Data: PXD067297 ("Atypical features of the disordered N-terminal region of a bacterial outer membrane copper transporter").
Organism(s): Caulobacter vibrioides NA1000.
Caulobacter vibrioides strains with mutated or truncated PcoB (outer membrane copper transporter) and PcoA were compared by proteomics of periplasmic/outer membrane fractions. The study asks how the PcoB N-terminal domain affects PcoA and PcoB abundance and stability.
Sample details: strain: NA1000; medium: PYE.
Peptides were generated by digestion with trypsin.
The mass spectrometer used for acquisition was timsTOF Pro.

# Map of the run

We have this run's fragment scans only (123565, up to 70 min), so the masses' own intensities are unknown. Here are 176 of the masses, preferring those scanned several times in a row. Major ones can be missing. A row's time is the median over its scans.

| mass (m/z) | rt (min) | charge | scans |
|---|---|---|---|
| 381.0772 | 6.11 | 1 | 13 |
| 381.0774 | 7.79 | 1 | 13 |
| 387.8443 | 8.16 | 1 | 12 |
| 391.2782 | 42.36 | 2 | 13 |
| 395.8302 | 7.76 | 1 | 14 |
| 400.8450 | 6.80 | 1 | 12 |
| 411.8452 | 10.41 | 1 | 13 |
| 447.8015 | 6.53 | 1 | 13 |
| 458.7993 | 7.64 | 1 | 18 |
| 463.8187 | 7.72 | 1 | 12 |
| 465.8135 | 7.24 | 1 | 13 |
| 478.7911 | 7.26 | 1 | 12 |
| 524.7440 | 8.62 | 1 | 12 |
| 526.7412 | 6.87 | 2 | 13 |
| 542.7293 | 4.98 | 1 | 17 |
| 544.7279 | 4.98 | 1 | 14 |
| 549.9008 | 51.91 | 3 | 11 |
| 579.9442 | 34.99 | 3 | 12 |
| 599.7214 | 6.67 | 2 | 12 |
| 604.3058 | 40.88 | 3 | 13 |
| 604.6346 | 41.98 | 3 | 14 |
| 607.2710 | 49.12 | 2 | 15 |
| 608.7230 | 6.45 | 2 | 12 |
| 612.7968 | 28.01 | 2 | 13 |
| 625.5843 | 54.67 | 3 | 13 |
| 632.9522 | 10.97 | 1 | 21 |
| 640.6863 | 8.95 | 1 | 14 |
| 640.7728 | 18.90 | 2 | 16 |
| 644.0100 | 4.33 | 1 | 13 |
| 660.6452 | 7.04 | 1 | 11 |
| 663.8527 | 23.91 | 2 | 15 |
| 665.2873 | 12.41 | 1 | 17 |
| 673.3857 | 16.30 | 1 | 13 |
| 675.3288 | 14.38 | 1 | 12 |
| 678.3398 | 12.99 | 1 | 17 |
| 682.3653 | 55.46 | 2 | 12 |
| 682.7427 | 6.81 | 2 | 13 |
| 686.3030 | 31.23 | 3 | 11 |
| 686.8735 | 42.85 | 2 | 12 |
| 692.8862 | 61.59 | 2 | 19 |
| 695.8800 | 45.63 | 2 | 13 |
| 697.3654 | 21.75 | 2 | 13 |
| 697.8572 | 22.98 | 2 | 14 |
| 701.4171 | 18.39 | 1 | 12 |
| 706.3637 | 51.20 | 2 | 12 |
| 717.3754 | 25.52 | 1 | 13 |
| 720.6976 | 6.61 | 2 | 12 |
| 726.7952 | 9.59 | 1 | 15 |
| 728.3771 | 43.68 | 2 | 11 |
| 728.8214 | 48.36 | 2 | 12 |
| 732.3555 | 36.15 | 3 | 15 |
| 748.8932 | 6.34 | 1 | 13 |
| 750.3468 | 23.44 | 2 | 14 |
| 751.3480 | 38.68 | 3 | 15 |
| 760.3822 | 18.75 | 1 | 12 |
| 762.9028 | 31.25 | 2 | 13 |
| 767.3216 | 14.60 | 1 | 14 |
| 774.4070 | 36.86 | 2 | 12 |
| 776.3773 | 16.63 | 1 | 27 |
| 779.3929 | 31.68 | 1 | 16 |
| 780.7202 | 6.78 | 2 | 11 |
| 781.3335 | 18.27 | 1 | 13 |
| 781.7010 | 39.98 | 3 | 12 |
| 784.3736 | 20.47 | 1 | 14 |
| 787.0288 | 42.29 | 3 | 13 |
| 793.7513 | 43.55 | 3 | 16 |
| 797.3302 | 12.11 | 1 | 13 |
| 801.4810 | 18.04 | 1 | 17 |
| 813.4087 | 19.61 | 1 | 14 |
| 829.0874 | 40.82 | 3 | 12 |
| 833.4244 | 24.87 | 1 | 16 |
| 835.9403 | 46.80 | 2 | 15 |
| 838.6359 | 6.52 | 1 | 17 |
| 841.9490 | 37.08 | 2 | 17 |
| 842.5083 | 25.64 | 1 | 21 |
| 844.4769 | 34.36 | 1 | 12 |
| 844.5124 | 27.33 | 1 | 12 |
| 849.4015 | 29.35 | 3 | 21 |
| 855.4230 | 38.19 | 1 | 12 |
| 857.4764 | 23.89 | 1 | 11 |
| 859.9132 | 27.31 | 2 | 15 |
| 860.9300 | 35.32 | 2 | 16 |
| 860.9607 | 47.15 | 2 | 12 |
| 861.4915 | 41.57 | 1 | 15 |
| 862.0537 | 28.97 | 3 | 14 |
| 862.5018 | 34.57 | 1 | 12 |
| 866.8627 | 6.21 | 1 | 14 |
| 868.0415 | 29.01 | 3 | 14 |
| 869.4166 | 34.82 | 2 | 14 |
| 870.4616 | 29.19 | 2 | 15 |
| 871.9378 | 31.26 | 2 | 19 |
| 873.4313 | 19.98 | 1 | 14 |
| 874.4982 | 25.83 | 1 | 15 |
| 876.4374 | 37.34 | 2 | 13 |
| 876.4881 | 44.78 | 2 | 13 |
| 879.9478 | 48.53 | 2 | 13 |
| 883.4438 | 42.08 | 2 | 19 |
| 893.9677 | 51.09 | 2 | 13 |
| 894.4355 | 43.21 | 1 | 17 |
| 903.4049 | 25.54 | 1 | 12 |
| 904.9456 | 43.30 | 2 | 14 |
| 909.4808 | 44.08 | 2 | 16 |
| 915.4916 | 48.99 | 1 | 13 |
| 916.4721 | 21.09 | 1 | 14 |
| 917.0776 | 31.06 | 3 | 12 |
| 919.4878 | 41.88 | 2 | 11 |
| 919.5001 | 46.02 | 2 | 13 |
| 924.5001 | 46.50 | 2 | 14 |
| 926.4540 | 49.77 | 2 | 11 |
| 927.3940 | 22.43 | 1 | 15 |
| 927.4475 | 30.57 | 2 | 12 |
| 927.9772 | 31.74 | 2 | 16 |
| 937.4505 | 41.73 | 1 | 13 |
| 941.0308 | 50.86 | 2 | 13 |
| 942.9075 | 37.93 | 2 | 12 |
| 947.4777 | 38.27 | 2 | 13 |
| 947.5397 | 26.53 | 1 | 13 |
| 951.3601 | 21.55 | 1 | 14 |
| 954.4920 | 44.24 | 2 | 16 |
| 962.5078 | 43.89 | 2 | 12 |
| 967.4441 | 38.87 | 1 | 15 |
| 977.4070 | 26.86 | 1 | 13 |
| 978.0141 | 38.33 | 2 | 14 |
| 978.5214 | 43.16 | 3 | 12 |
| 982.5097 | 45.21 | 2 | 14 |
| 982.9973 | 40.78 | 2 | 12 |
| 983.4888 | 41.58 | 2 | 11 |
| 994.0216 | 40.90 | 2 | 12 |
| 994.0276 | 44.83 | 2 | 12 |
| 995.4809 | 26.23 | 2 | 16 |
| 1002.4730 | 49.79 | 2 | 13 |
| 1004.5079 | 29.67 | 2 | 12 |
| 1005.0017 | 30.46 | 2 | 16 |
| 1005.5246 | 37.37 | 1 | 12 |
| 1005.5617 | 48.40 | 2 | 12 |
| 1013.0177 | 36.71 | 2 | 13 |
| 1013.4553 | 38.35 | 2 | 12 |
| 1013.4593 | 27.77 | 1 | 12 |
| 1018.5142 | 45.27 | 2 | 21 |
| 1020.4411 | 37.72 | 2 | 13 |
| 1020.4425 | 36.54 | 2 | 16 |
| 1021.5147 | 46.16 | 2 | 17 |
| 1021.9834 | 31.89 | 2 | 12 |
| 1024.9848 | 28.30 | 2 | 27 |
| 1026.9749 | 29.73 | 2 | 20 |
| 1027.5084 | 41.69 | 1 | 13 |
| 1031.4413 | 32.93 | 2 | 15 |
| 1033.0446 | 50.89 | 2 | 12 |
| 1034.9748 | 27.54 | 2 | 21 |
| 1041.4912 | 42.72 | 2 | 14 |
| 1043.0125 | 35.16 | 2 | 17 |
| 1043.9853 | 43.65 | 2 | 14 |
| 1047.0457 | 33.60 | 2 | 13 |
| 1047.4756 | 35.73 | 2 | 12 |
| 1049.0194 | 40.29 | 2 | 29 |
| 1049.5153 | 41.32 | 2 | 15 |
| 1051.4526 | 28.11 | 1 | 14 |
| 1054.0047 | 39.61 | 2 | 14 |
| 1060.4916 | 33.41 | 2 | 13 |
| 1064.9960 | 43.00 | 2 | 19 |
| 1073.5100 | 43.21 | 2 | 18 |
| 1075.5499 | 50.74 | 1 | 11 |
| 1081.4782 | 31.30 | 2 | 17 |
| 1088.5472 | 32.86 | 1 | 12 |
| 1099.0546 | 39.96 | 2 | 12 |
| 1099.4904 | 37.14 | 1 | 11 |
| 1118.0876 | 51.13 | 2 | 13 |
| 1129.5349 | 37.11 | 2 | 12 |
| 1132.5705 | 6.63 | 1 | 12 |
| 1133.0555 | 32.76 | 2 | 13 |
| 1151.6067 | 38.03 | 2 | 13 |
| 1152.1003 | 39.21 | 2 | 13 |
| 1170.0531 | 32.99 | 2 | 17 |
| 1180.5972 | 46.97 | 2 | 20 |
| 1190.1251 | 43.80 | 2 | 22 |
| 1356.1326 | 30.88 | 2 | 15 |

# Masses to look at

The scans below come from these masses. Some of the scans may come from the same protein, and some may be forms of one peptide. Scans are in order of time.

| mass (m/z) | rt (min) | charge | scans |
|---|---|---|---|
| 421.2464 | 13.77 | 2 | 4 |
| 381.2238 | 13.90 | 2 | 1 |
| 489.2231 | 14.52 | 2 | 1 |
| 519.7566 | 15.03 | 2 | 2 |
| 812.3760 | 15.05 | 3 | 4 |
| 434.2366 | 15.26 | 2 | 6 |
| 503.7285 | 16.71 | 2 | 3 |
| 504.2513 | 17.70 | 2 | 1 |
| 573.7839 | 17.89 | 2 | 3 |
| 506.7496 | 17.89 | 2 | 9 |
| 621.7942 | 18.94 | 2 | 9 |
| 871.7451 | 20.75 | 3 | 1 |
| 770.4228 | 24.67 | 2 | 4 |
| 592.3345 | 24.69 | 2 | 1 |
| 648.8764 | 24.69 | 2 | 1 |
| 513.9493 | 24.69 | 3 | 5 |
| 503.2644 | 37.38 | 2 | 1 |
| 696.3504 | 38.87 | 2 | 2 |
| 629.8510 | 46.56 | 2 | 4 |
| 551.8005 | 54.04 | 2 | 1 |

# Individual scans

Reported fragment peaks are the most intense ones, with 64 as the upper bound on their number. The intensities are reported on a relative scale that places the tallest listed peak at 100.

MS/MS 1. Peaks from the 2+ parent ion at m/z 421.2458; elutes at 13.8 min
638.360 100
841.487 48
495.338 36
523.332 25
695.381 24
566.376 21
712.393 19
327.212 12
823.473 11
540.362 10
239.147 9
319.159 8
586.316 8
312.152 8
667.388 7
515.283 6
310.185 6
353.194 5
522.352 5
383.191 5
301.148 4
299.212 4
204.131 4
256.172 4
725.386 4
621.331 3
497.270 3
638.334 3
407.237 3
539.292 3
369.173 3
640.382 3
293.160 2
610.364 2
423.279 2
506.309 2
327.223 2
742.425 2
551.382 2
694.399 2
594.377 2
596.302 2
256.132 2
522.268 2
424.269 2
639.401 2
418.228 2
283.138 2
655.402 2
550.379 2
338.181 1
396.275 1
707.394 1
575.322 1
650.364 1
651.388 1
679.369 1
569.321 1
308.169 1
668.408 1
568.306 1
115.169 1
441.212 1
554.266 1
Best hit: VRAPVDGK, 0.99
Marked peaks: y2 at 204.13, y3 at 319.16, y4 at 418.23, y5 at 515.28, y6 at 586.32, y7 at 742.43, b2 at 256.17, b3 at 327.21, b4 at 424.27, b5 at 523.33, b6 at 638.36, b7 at 695.38, y3-H2O at 301.15, y5-H2O at 497.27, y6-H2O at 568.31, y7-NH3 at 725.39, b2-NH3 at 239.15, b3-NH3 at 310.19, b4-NH3 at 407.24, b5-NH3 at 506.31, b6-NH3 at 621.33, a5 at 495.34, a6 at 610.36, a7 at 667.39, parent at 841.49, int(PVD) at 312.15, int(PVDG) at 369.17, int(APVD) at 383.19

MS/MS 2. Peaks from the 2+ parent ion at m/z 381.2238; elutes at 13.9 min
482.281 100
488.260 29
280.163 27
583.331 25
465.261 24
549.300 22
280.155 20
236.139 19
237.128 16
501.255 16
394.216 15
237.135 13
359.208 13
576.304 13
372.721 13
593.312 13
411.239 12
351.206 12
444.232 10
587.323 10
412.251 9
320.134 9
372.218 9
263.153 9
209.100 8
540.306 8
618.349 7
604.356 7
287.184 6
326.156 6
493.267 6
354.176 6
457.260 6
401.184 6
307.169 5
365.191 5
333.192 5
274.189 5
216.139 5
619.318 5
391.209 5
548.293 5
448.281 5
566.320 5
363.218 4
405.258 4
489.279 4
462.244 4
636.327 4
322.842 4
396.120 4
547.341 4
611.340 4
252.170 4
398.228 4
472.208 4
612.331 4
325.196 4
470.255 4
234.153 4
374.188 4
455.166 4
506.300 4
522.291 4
Best hit: VPT(-18.01)AHVR, 0.50
Marked peaks: y2 at 274.19, y3 at 411.24, y4 at 482.28, b3 at 280.16, b4 at 351.21, b5 at 488.26, b6 at 587.32, y3-NH3 at 394.22, y4-NH3 at 465.26, y5-NH3 at 548.29, b4-H2O at 333.19, b5-H2O at 470.26, a3 at 252.17, parent-H2O(2+) at 372.22, int(T(-18.01)AHV) at 391.21

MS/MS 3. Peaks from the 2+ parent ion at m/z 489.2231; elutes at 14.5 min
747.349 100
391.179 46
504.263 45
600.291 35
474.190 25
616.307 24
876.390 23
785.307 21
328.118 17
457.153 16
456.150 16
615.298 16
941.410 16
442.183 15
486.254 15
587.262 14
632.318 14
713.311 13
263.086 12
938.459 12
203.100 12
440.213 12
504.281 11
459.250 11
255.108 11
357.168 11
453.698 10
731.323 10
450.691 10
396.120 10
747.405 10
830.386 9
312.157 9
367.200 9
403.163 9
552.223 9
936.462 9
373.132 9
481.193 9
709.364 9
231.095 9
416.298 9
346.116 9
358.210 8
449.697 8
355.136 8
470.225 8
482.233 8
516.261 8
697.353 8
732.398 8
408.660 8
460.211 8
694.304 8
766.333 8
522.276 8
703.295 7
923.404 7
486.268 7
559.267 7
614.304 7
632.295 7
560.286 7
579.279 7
Best hit: TEDQLKDE, 0.99
Marked peaks: y2 at 263.09, y3 at 391.18, y4 at 504.26, y5 at 632.32, y6 at 747.35, y7 at 876.39, b2 at 231.10, b3 at 346.12, b5 at 587.26, b7 at 830.39, y4-H2O at 486.25, y5-H2O at 614.30, y5-NH3 at 615.30, b3-H2O at 328.12, b4-NH3 at 457.15, b6-H2O at 697.35, a2 at 203.10, a5 at 559.27, int(EDQ) at 373.13

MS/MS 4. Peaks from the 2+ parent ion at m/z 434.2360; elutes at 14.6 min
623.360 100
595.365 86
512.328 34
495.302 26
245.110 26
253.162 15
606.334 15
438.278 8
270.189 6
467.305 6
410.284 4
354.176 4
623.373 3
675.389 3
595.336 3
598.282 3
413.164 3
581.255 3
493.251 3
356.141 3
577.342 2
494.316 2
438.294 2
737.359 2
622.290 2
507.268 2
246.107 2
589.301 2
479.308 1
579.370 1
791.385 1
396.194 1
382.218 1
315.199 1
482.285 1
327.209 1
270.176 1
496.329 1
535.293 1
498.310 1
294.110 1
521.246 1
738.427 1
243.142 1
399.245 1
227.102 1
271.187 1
Best hit: LRPAGQPE, 0.95
Marked peaks: y2 at 245.11, y6 at 598.28, b2 at 270.19, b4 at 438.28, b5 at 495.30, b6 at 623.36, y2-H2O at 227.10, y3-NH3 at 356.14, y4-NH3 at 413.16, y6-NH3 at 581.26, y7-NH3 at 737.36, b2-NH3 at 253.16, b6-NH3 at 606.33, a4 at 410.28, a5 at 467.31, a6 at 595.37, int(PAGQ) at 354.18, int(RPAG) at 382.22

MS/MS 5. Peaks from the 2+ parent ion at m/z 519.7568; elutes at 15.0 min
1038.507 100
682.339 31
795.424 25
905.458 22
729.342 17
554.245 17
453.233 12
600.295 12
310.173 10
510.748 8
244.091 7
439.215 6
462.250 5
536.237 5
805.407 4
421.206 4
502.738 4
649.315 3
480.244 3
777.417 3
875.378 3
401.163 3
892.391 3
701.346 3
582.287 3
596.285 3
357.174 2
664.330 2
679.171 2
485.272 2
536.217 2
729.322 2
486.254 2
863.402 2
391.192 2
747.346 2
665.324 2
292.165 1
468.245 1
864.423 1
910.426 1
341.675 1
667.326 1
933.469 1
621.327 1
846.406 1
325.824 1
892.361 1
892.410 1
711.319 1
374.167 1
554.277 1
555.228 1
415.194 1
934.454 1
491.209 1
Best hit: DQLKDEYK, 0.99
Marked peaks: y2 at 310.17, y3 at 439.22, y4 at 554.25, y5 at 682.34, y5(2+) at 341.68, y6 at 795.42, y7(2+) at 462.25, b2 at 244.09, b3 at 357.17, b4 at 485.27, b5 at 600.30, b6 at 729.34, b7 at 892.41, y2-H2O at 292.17, y3-H2O at 421.21, y4-H2O at 536.24, y5-H2O at 664.33, y5-NH3 at 665.32, y6-H2O at 777.42, y7-H2O at 905.46, y7-H2O(2+) at 453.23, b4-NH3 at 468.25, b5-H2O at 582.29, b6-H2O at 711.32, b7-NH3 at 875.38, a6 at 701.35, parent-H2O(2+) at 510.75, parent at 1038.51, int(LKDE) at 486.25

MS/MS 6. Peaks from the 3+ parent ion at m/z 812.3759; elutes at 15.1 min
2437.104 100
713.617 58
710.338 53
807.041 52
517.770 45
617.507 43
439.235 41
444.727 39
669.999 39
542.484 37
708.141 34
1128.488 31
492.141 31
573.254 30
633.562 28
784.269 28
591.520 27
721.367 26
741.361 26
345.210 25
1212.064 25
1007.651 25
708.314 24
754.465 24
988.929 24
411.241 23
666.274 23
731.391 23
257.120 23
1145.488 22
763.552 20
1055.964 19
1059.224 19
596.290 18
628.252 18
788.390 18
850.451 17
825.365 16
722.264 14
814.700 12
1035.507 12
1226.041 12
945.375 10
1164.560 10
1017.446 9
Best hit: RPGQPGQQGQQQEDDGDTPATPK, 0.90
Marked peaks: y3 at 345.21, y11 at 1145.49, y11(2+) at 573.25, b4 at 439.24, b7 at 721.37, b10(2+) at 517.77, b13(2+) at 710.34, b15(2+) at 825.37, y11-NH3 at 1128.49, b9-H2O(2+) at 444.73

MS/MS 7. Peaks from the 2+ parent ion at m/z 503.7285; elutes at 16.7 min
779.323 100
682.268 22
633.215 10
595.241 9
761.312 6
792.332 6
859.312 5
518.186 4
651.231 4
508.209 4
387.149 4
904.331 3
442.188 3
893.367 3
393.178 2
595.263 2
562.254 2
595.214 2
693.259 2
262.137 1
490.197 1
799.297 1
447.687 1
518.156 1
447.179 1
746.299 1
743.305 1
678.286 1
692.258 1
Best hit: LNPSSDMDK, 0.99
Marked peaks: y2 at 262.14, y3 at 393.18, y4 at 508.21, y5 at 595.24, y6 at 682.27, y7 at 779.32, y8 at 893.37, y8(2+) at 447.18, y4-H2O at 490.20, y7-H2O at 761.31, int(PSSD) at 387.15, int(PSSDM) at 518.19, int(PSSDMD) at 633.22

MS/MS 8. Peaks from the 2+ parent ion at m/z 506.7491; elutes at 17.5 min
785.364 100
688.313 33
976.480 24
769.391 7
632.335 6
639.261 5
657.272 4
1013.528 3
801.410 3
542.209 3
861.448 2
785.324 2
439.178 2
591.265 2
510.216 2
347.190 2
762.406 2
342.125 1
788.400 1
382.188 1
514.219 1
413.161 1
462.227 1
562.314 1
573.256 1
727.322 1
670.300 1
Best hit: GGLPPEDAEK, 0.99
Marked peaks: y3 at 347.19, y4 at 462.23, y5 at 591.27, y6 at 688.31, y7 at 785.36, y5-H2O at 573.26, y6-H2O at 670.30, int(PPED) at 439.18, int(PPEDA) at 510.22, int(PEDAE) at 542.21, int(PPEDAE) at 639.26

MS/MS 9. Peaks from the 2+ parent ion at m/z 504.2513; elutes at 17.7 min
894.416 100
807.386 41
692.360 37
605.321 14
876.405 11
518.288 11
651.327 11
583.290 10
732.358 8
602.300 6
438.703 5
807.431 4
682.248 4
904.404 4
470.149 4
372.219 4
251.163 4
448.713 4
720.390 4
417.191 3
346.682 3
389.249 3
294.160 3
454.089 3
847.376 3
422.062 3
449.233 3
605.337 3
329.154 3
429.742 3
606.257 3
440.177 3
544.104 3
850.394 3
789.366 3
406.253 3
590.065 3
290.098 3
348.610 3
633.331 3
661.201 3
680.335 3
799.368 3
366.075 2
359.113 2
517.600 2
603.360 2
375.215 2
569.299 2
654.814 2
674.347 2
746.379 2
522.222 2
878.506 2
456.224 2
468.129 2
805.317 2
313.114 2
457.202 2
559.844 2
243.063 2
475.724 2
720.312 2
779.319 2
Best hit: ISDSSELTR, 0.99
Marked peaks: y3 at 389.25, y4 at 518.29, y5 at 605.32, y6 at 692.36, y6(2+) at 346.68, y7 at 807.39, y8 at 894.42, y3-NH3 at 372.22, y5-H2O(2+) at 294.16, y6-H2O at 674.35, y7-H2O at 789.37, y8-H2O at 876.41, y8-H2O(2+) at 438.70, int(SDS) at 290.10

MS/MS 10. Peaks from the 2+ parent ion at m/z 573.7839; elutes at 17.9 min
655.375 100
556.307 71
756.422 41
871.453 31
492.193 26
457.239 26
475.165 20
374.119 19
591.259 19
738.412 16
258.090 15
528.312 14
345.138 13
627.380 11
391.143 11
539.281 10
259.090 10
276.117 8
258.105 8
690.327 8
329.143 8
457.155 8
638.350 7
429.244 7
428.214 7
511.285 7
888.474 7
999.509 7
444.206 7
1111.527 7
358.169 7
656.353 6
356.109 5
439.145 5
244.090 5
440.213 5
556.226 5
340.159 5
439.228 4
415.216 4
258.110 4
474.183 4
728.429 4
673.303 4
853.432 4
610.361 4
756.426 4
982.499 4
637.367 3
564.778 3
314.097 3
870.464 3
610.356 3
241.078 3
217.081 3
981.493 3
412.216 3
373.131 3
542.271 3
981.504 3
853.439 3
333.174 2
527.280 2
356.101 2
Best hit: KNDVVVTDQE, 0.99
Marked peaks: y2 at 276.12, y3 at 391.14, y4 at 492.19, y5 at 591.26, y6 at 690.33, b3 at 358.17, b4 at 457.24, b5 at 556.31, b6 at 655.38, b7 at 756.43, b8 at 871.45, b9 at 999.51, y2-H2O at 258.11, y2-NH3 at 259.09, y3-H2O at 373.13, y3-NH3 at 374.12, y4-H2O at 474.18, y4-NH3 at 475.17, y6-NH3 at 673.30, b3-H2O at 340.16, b4-H2O at 439.23, b4-NH3 at 440.21, b5-NH3 at 539.28, b6-H2O at 637.37, b6-NH3 at 638.35, b7-H2O at 738.41, b8-H2O at 853.44, b9-H2O at 981.50, a4 at 429.24, a5 at 528.31, a6 at 627.38, a7 at 728.43, parent-H2O(2+) at 564.78, int(TD) at 217.08, int(DQ) at 244.09, int(NDV) at 329.14, int(TDQ) at 345.14, int(VVTD) at 415.22, int(NDVV) at 428.21, int(VTDQ) at 444.21

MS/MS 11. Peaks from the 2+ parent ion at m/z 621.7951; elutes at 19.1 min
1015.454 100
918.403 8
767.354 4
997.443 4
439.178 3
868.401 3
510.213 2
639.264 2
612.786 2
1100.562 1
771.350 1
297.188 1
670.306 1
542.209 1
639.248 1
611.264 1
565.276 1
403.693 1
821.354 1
Against scan 8, the neutral mass is about 230.09 Da heavier. Shifted by that mass: that scan's y5 to 821.35 (y7 here), y6 to 918.40 (y8 here), y7 to 1015.45 (y9 here).
Best hit: GGLPPEDAEKTE, 0.90
Marked peaks: y7 at 821.35, y8 at 918.40, y9 at 1015.45, y9-H2O at 997.44, parent-H2O(2+) at 612.79, int(PEDAE) at 542.21, int(PPEDAE) at 639.26, int(PEDAEK) at 670.31

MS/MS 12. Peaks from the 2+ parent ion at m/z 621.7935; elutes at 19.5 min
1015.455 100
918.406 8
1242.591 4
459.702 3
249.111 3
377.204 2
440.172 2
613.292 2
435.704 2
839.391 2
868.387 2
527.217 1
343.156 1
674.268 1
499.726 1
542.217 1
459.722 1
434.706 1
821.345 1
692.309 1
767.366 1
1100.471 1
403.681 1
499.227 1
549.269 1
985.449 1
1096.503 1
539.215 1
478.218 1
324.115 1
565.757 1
Same precursor as scan 11 and at about the same time. The peaks in common include that scan's y7, y8 and y9.
Best hit: GGLPPEDAEKTE, 0.99
Marked peaks: y2 at 249.11, y3 at 377.20, y6 at 692.31, y7 at 821.35, y8 at 918.41, y8(2+) at 459.70, y9 at 1015.46, y9-H2O(2+) at 499.23, y9-NH3(2+) at 499.73, parent-NH3(2+) at 613.29, parent at 1242.59

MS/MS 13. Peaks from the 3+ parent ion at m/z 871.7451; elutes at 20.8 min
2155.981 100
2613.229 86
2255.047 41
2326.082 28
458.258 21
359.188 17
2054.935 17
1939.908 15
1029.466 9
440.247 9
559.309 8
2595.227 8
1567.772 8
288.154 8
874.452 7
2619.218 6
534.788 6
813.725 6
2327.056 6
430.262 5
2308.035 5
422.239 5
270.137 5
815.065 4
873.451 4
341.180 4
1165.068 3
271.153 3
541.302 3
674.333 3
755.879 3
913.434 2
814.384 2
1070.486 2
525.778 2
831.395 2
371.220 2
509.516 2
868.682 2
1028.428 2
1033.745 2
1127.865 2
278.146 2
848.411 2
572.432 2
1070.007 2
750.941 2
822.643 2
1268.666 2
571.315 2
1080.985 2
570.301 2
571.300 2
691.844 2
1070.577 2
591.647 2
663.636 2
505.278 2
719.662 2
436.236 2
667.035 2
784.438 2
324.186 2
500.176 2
Best hit: SSLAVTDDEQGQDGAAPTPDKPASQK, 0.90
Marked peaks: y10(2+) at 534.79, y11(2+) at 570.30, y14(2+) at 691.84, y15(2+) at 755.88, y16 at 1567.77, y17(2+) at 848.41, y19 at 1939.91, y20 at 2054.94, y21 at 2155.98, y22 at 2255.05, y23 at 2326.08, y24(3+) at 813.73, b3 at 288.15, b4 at 359.19, b5 at 458.26, b6 at 559.31, b7 at 674.33, y10-H2O(2+) at 525.78, y23-H2O at 2308.04, b4-H2O at 341.18, b5-H2O at 440.25, b6-H2O at 541.30, parent at 2613.23

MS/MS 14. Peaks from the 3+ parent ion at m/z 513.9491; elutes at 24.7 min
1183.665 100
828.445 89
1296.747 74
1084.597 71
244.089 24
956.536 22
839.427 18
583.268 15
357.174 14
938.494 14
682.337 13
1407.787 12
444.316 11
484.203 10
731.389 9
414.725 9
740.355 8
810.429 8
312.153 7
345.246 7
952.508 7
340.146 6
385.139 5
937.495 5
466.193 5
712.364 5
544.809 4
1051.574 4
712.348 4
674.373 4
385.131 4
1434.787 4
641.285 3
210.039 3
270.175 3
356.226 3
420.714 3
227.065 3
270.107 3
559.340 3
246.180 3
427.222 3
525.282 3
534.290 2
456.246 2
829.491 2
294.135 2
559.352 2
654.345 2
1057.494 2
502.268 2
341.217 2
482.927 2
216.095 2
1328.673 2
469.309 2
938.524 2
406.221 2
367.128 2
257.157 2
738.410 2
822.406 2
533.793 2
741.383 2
Best hit: DQLVGAKPGDDVVVK, 0.99
Marked peaks: y2 at 246.18, y3 at 345.25, y4 at 444.32, y5 at 559.34, y6 at 674.37, y7 at 731.39, y8 at 828.45, y8(2+) at 414.73, y9 at 956.54, y11 at 1084.60, y12 at 1183.67, y13 at 1296.75, b2 at 244.09, b3 at 357.17, b4 at 456.25, y8-H2O at 810.43, y9-H2O at 938.52, y11-H2O(2+) at 533.79, y11-NH3(2+) at 534.29, y14-NH3 at 1407.79, b2-NH3 at 227.07, b3-NH3 at 340.15, a2 at 216.10, int(PGD) at 270.11, int(QLV) at 341.22, int(VGAK) at 356.23, int(PGDD) at 385.13, int(PGDDV) at 484.20, int(PGDDVV) at 583.27

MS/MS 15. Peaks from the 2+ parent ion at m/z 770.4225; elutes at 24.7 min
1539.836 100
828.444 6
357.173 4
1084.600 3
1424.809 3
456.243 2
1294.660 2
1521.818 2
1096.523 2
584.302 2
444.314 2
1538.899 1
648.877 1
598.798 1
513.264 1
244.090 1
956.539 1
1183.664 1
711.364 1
The same neutral mass as scan 14, in a different charge state and at about the same time. Recurring here: that scan's b2, b3, b4, y4, y8, y9, y11 and y12.
Best hit: DQLVGAKPGDDVVVK, 0.99
Marked peaks: y4 at 444.31, y8 at 828.44, y9 at 956.54, y11 at 1084.60, y12 at 1183.66, y13(2+) at 648.88, y14 at 1424.81, b2 at 244.09, b3 at 357.17, b4 at 456.24, b5 at 513.26, b6 at 584.30, b11 at 1096.52, b13 at 1294.66, parent at 1539.84

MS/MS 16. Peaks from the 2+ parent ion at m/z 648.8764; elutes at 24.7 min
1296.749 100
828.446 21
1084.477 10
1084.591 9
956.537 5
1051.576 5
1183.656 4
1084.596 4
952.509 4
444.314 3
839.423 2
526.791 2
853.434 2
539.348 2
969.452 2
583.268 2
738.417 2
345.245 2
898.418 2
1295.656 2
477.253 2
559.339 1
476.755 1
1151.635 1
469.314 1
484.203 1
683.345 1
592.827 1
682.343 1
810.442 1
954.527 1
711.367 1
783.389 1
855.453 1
Compared with scan 14, the neutral mass is about 243.09 Da lighter. The peaks in common include scan 14's y3, y4, y5, y8, y9, y11 and y12.
Best hit: LVGAKPGDDVVVK, 0.99
Marked peaks: y3 at 345.25, y4 at 444.31, y5 at 559.34, y8 at 828.45, y9 at 956.54, y11 at 1084.60, y12 at 1183.66, b5 at 469.31, b8 at 738.42, b9 at 853.43, b10 at 952.51, b10(2+) at 476.76, b11 at 1051.58, y8-H2O at 810.44, parent at 1296.75, int(PGDDV) at 484.20, int(PGDDVV) at 583.27, b10(2+)+i at 477.25

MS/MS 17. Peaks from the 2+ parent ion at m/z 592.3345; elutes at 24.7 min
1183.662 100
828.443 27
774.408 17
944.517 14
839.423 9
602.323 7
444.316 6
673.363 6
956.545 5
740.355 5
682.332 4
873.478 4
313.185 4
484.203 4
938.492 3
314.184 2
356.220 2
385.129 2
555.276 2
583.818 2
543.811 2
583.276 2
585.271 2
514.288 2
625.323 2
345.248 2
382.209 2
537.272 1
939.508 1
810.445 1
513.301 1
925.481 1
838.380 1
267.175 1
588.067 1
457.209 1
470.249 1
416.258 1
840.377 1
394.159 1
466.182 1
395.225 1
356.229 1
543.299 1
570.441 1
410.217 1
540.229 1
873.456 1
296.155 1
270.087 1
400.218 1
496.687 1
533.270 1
Compared with scan 16, this peptide measures about 113.08 Da lighter. Recurring here: that scan's y3, y4, y8 and y9. Moved by the same mass: that scan's b5 to 356.23 (b4 here), b8 to 625.32 (b7 here), b9 to 740.36 (b8 here), b10 to 839.42 (b9 here), b11 to 938.49 (b10 here).
Best hit: VGAKPGDDVVVK, 0.99
Marked peaks: y3 at 345.25, y4 at 444.32, y8 at 828.44, y9 at 956.55, y10(2+) at 514.29, b4 at 356.23, b7 at 625.32, b8 at 740.36, b9 at 839.42, b10 at 938.49, y9-NH3 at 939.51, parent-NH3(2+) at 583.82, parent at 1183.66, int(PGDDV) at 484.20

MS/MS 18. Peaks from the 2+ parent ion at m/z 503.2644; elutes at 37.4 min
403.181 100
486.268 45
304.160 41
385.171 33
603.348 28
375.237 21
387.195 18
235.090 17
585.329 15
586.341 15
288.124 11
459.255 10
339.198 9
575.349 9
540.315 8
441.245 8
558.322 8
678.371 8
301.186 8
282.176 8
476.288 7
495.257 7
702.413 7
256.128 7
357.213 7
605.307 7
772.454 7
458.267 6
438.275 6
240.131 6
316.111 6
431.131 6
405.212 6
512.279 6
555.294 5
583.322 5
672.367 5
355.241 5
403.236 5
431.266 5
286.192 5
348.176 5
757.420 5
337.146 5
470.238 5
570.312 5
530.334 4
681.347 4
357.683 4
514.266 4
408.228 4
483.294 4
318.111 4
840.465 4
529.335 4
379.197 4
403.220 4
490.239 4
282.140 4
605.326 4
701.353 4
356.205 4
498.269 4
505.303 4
Best hit: VFGVTVPASE, 0.50
Marked peaks: y2 at 235.09, y4 at 403.18, b3 at 304.16, b4 at 403.24, b6 at 603.35, y3-H2O at 288.12, y4-H2O at 385.17, b5-H2O at 486.27, b6-H2O at 585.33, b9-H2O at 840.47, a4 at 375.24, a6 at 575.35, int(PAS) at 256.13, int(GVTV) at 357.21, int(FGVT) at 405.21

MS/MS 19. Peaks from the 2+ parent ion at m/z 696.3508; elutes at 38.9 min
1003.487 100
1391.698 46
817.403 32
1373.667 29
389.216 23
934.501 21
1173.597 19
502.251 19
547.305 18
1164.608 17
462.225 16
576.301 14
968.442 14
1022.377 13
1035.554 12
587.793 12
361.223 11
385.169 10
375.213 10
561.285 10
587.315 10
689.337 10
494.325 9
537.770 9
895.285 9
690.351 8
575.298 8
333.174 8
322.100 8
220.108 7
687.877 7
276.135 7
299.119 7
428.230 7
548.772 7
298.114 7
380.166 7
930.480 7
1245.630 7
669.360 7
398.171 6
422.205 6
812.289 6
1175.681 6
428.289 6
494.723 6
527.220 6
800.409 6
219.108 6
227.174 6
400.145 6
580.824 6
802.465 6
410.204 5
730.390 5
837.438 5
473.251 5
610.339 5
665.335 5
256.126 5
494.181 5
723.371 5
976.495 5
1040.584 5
Best hit: FAGIWQQVEADK, 0.99
Marked peaks: y3 at 333.17, y4 at 462.23, y5 at 561.29, y6 at 689.34, y7 at 817.40, y8 at 1003.49, y8(2+) at 502.25, y10 at 1173.60, b3 at 276.14, b4 at 389.22, b5 at 575.30, b8 at 930.48, a4 at 361.22, a5 at 547.31, parent at 1391.70, int(IWQ) at 428.23

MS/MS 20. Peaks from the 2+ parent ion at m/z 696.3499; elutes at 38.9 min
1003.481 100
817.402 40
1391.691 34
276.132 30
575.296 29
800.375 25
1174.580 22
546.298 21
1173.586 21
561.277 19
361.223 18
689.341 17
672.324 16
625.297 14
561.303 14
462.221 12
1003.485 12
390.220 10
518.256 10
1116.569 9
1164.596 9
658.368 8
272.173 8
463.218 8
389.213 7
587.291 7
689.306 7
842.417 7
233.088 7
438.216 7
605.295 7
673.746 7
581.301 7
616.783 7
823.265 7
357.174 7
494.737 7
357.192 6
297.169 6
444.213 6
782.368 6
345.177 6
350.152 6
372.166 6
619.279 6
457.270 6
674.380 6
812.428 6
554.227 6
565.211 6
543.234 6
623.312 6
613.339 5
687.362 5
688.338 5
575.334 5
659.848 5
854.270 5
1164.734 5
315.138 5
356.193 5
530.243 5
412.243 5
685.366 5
Same precursor as scan 19 and at about the same time. Shared peaks include that scan's b4, b5, y4, y5, y6, y7, y8 and y10.
Best hit: FAGIWQQVEADK, 0.99
Marked peaks: y4 at 462.22, y5 at 561.28, y6 at 689.34, y6(2+) at 345.18, y7 at 817.40, y8 at 1003.49, y9 at 1116.57, y10 at 1173.59, y10(2+) at 587.29, b3 at 276.13, b4 at 389.21, b5 at 575.30, y4-H2O at 444.21, y6-NH3 at 672.32, y7-NH3 at 800.38, a4 at 361.22, parent at 1391.69, int(QQV) at 356.19, int(QVE) at 357.17, int(GIW) at 357.19, y10+i at 1174.58

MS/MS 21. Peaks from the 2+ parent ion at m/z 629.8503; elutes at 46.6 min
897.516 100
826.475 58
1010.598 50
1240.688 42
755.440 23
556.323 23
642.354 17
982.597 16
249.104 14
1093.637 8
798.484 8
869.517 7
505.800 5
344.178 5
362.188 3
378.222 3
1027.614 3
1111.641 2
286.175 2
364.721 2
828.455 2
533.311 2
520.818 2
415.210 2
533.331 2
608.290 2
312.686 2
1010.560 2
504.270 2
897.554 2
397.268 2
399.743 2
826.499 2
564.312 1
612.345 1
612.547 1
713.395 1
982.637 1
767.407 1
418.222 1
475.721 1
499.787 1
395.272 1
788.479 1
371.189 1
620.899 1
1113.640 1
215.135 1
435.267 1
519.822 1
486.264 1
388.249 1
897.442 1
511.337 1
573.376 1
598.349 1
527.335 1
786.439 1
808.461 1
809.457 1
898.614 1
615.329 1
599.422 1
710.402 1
Best hit: RLGLSDLAALTE, 0.99
Marked peaks: y2 at 249.10, y3 at 362.19, y5 at 504.27, b5 at 527.34, b6 at 642.35, b7 at 755.44, b7(2+) at 378.22, b8 at 826.48, b9 at 897.52, b10 at 1010.60, b10(2+) at 505.80, b11 at 1111.64, b11(2+) at 556.32, y3-H2O at 344.18, y5-H2O at 486.26, b8-H2O at 808.46, b8-NH3 at 809.46, b11-H2O at 1093.64, a8 at 798.48, a9 at 869.52, a10 at 982.60, int(ALT) at 286.18, int(DLAA) at 371.19

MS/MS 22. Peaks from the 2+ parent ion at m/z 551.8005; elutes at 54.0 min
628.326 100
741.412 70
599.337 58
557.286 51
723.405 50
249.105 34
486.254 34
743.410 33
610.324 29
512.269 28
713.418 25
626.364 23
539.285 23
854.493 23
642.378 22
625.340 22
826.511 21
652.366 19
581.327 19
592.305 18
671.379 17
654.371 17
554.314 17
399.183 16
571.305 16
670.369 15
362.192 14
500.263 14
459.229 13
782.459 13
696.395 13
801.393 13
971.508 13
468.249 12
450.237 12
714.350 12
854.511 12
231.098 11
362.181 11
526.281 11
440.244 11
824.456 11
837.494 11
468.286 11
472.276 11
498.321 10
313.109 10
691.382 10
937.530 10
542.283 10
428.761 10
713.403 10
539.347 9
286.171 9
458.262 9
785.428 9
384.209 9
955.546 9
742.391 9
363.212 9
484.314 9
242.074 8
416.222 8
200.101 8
Relative to scan 21, this peptide measures about 156.10 Da lighter. Shared peaks include that scan's y2 and y3. Moved by the same mass: that scan's b6 to 486.25 (b5 here), b7 to 599.34 (b6 here), b8 to 670.37 (b7 here), b9 to 741.41 (b8 here), b10 to 854.49 (b9 here).
Best hit: LGLSDLAALTE, 0.99
Marked peaks: y2 at 249.11, y3 at 362.19, b5 at 486.25, b6 at 599.34, b7 at 670.37, b8 at 741.41, b9 at 854.49, b10 at 955.55, y2-H2O at 231.10, y8-H2O at 801.39, y10-H2O at 971.51, b5-H2O at 468.25, b6-H2O at 581.33, b7-H2O at 652.37, b8-H2O at 723.41, b10-H2O at 937.53, a5 at 458.26, a7 at 642.38, a8 at 713.42

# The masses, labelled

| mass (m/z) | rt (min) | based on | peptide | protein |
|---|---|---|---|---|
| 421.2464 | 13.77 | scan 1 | VRAPVDGK | tig |
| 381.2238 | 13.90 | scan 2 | VPT(-18.01)AHVR (uncertain) | tig, if the peptide is right |
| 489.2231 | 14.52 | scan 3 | TEDQLKDE | tig |
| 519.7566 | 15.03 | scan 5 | DQLKDEYK | tig |
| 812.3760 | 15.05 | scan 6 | RPGQPGQQGQQQEDDGDTPATPK | DegP/HtrA-family serine protease (A0A0H3CA51) |
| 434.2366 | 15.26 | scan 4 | LRPAGQPE | tig |
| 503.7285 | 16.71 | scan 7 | LNPSSDMDK | tig |
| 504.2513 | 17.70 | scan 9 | ISDSSELTR | DegP/HtrA-family serine protease (A0A0H3CA51) |
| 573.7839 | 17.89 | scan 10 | KNDVVVTDQE | tig |
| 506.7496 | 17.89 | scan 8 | GGLPPEDAEK | tig |
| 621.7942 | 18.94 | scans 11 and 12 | GGLPPEDAEKTE | tig |
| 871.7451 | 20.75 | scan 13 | SSLAVTDDEQGQDGAAPTPDKPASQK | DegP/HtrA-family serine protease (A0A0H3CA51) |
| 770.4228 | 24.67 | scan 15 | DQLVGAKPGDDVVVK | tig |
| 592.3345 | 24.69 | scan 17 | VGAKPGDDVVVK | tig |
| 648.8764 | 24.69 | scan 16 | LVGAKPGDDVVVK | tig |
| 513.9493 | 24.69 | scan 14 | DQLVGAKPGDDVVVK | tig |
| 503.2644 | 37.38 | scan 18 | VFGVTVPASE (only a guess) | tig, if the peptide is right |
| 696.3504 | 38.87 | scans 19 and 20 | FAGIWQQVEADK | tig |
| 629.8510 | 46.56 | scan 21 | RLGLSDLAALTE | tig |
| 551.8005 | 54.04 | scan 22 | LGLSDLAALTE | tig |

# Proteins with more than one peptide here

- Scans 1, 3, 4, 5, 7, 8, 10, 11, 12, 14, 15, 16, 17, 19, 20, 21 and 22: 14 peptides of Trigger factor (tig, B8GX17). These scans cover residues 84-100, 208-222, 248-255, 263-274, 317-328, 331-350 and 369-378 of its 452 residues. Scans 2 and 18 may belong here too.
- Scans 6, 9 and 13: 3 peptides of DegP/HtrA-family serine protease (CCNA_02846, A0A0H3CA51). These scans cover residues 103-125, 364-372 and 407-432 of its 530 residues.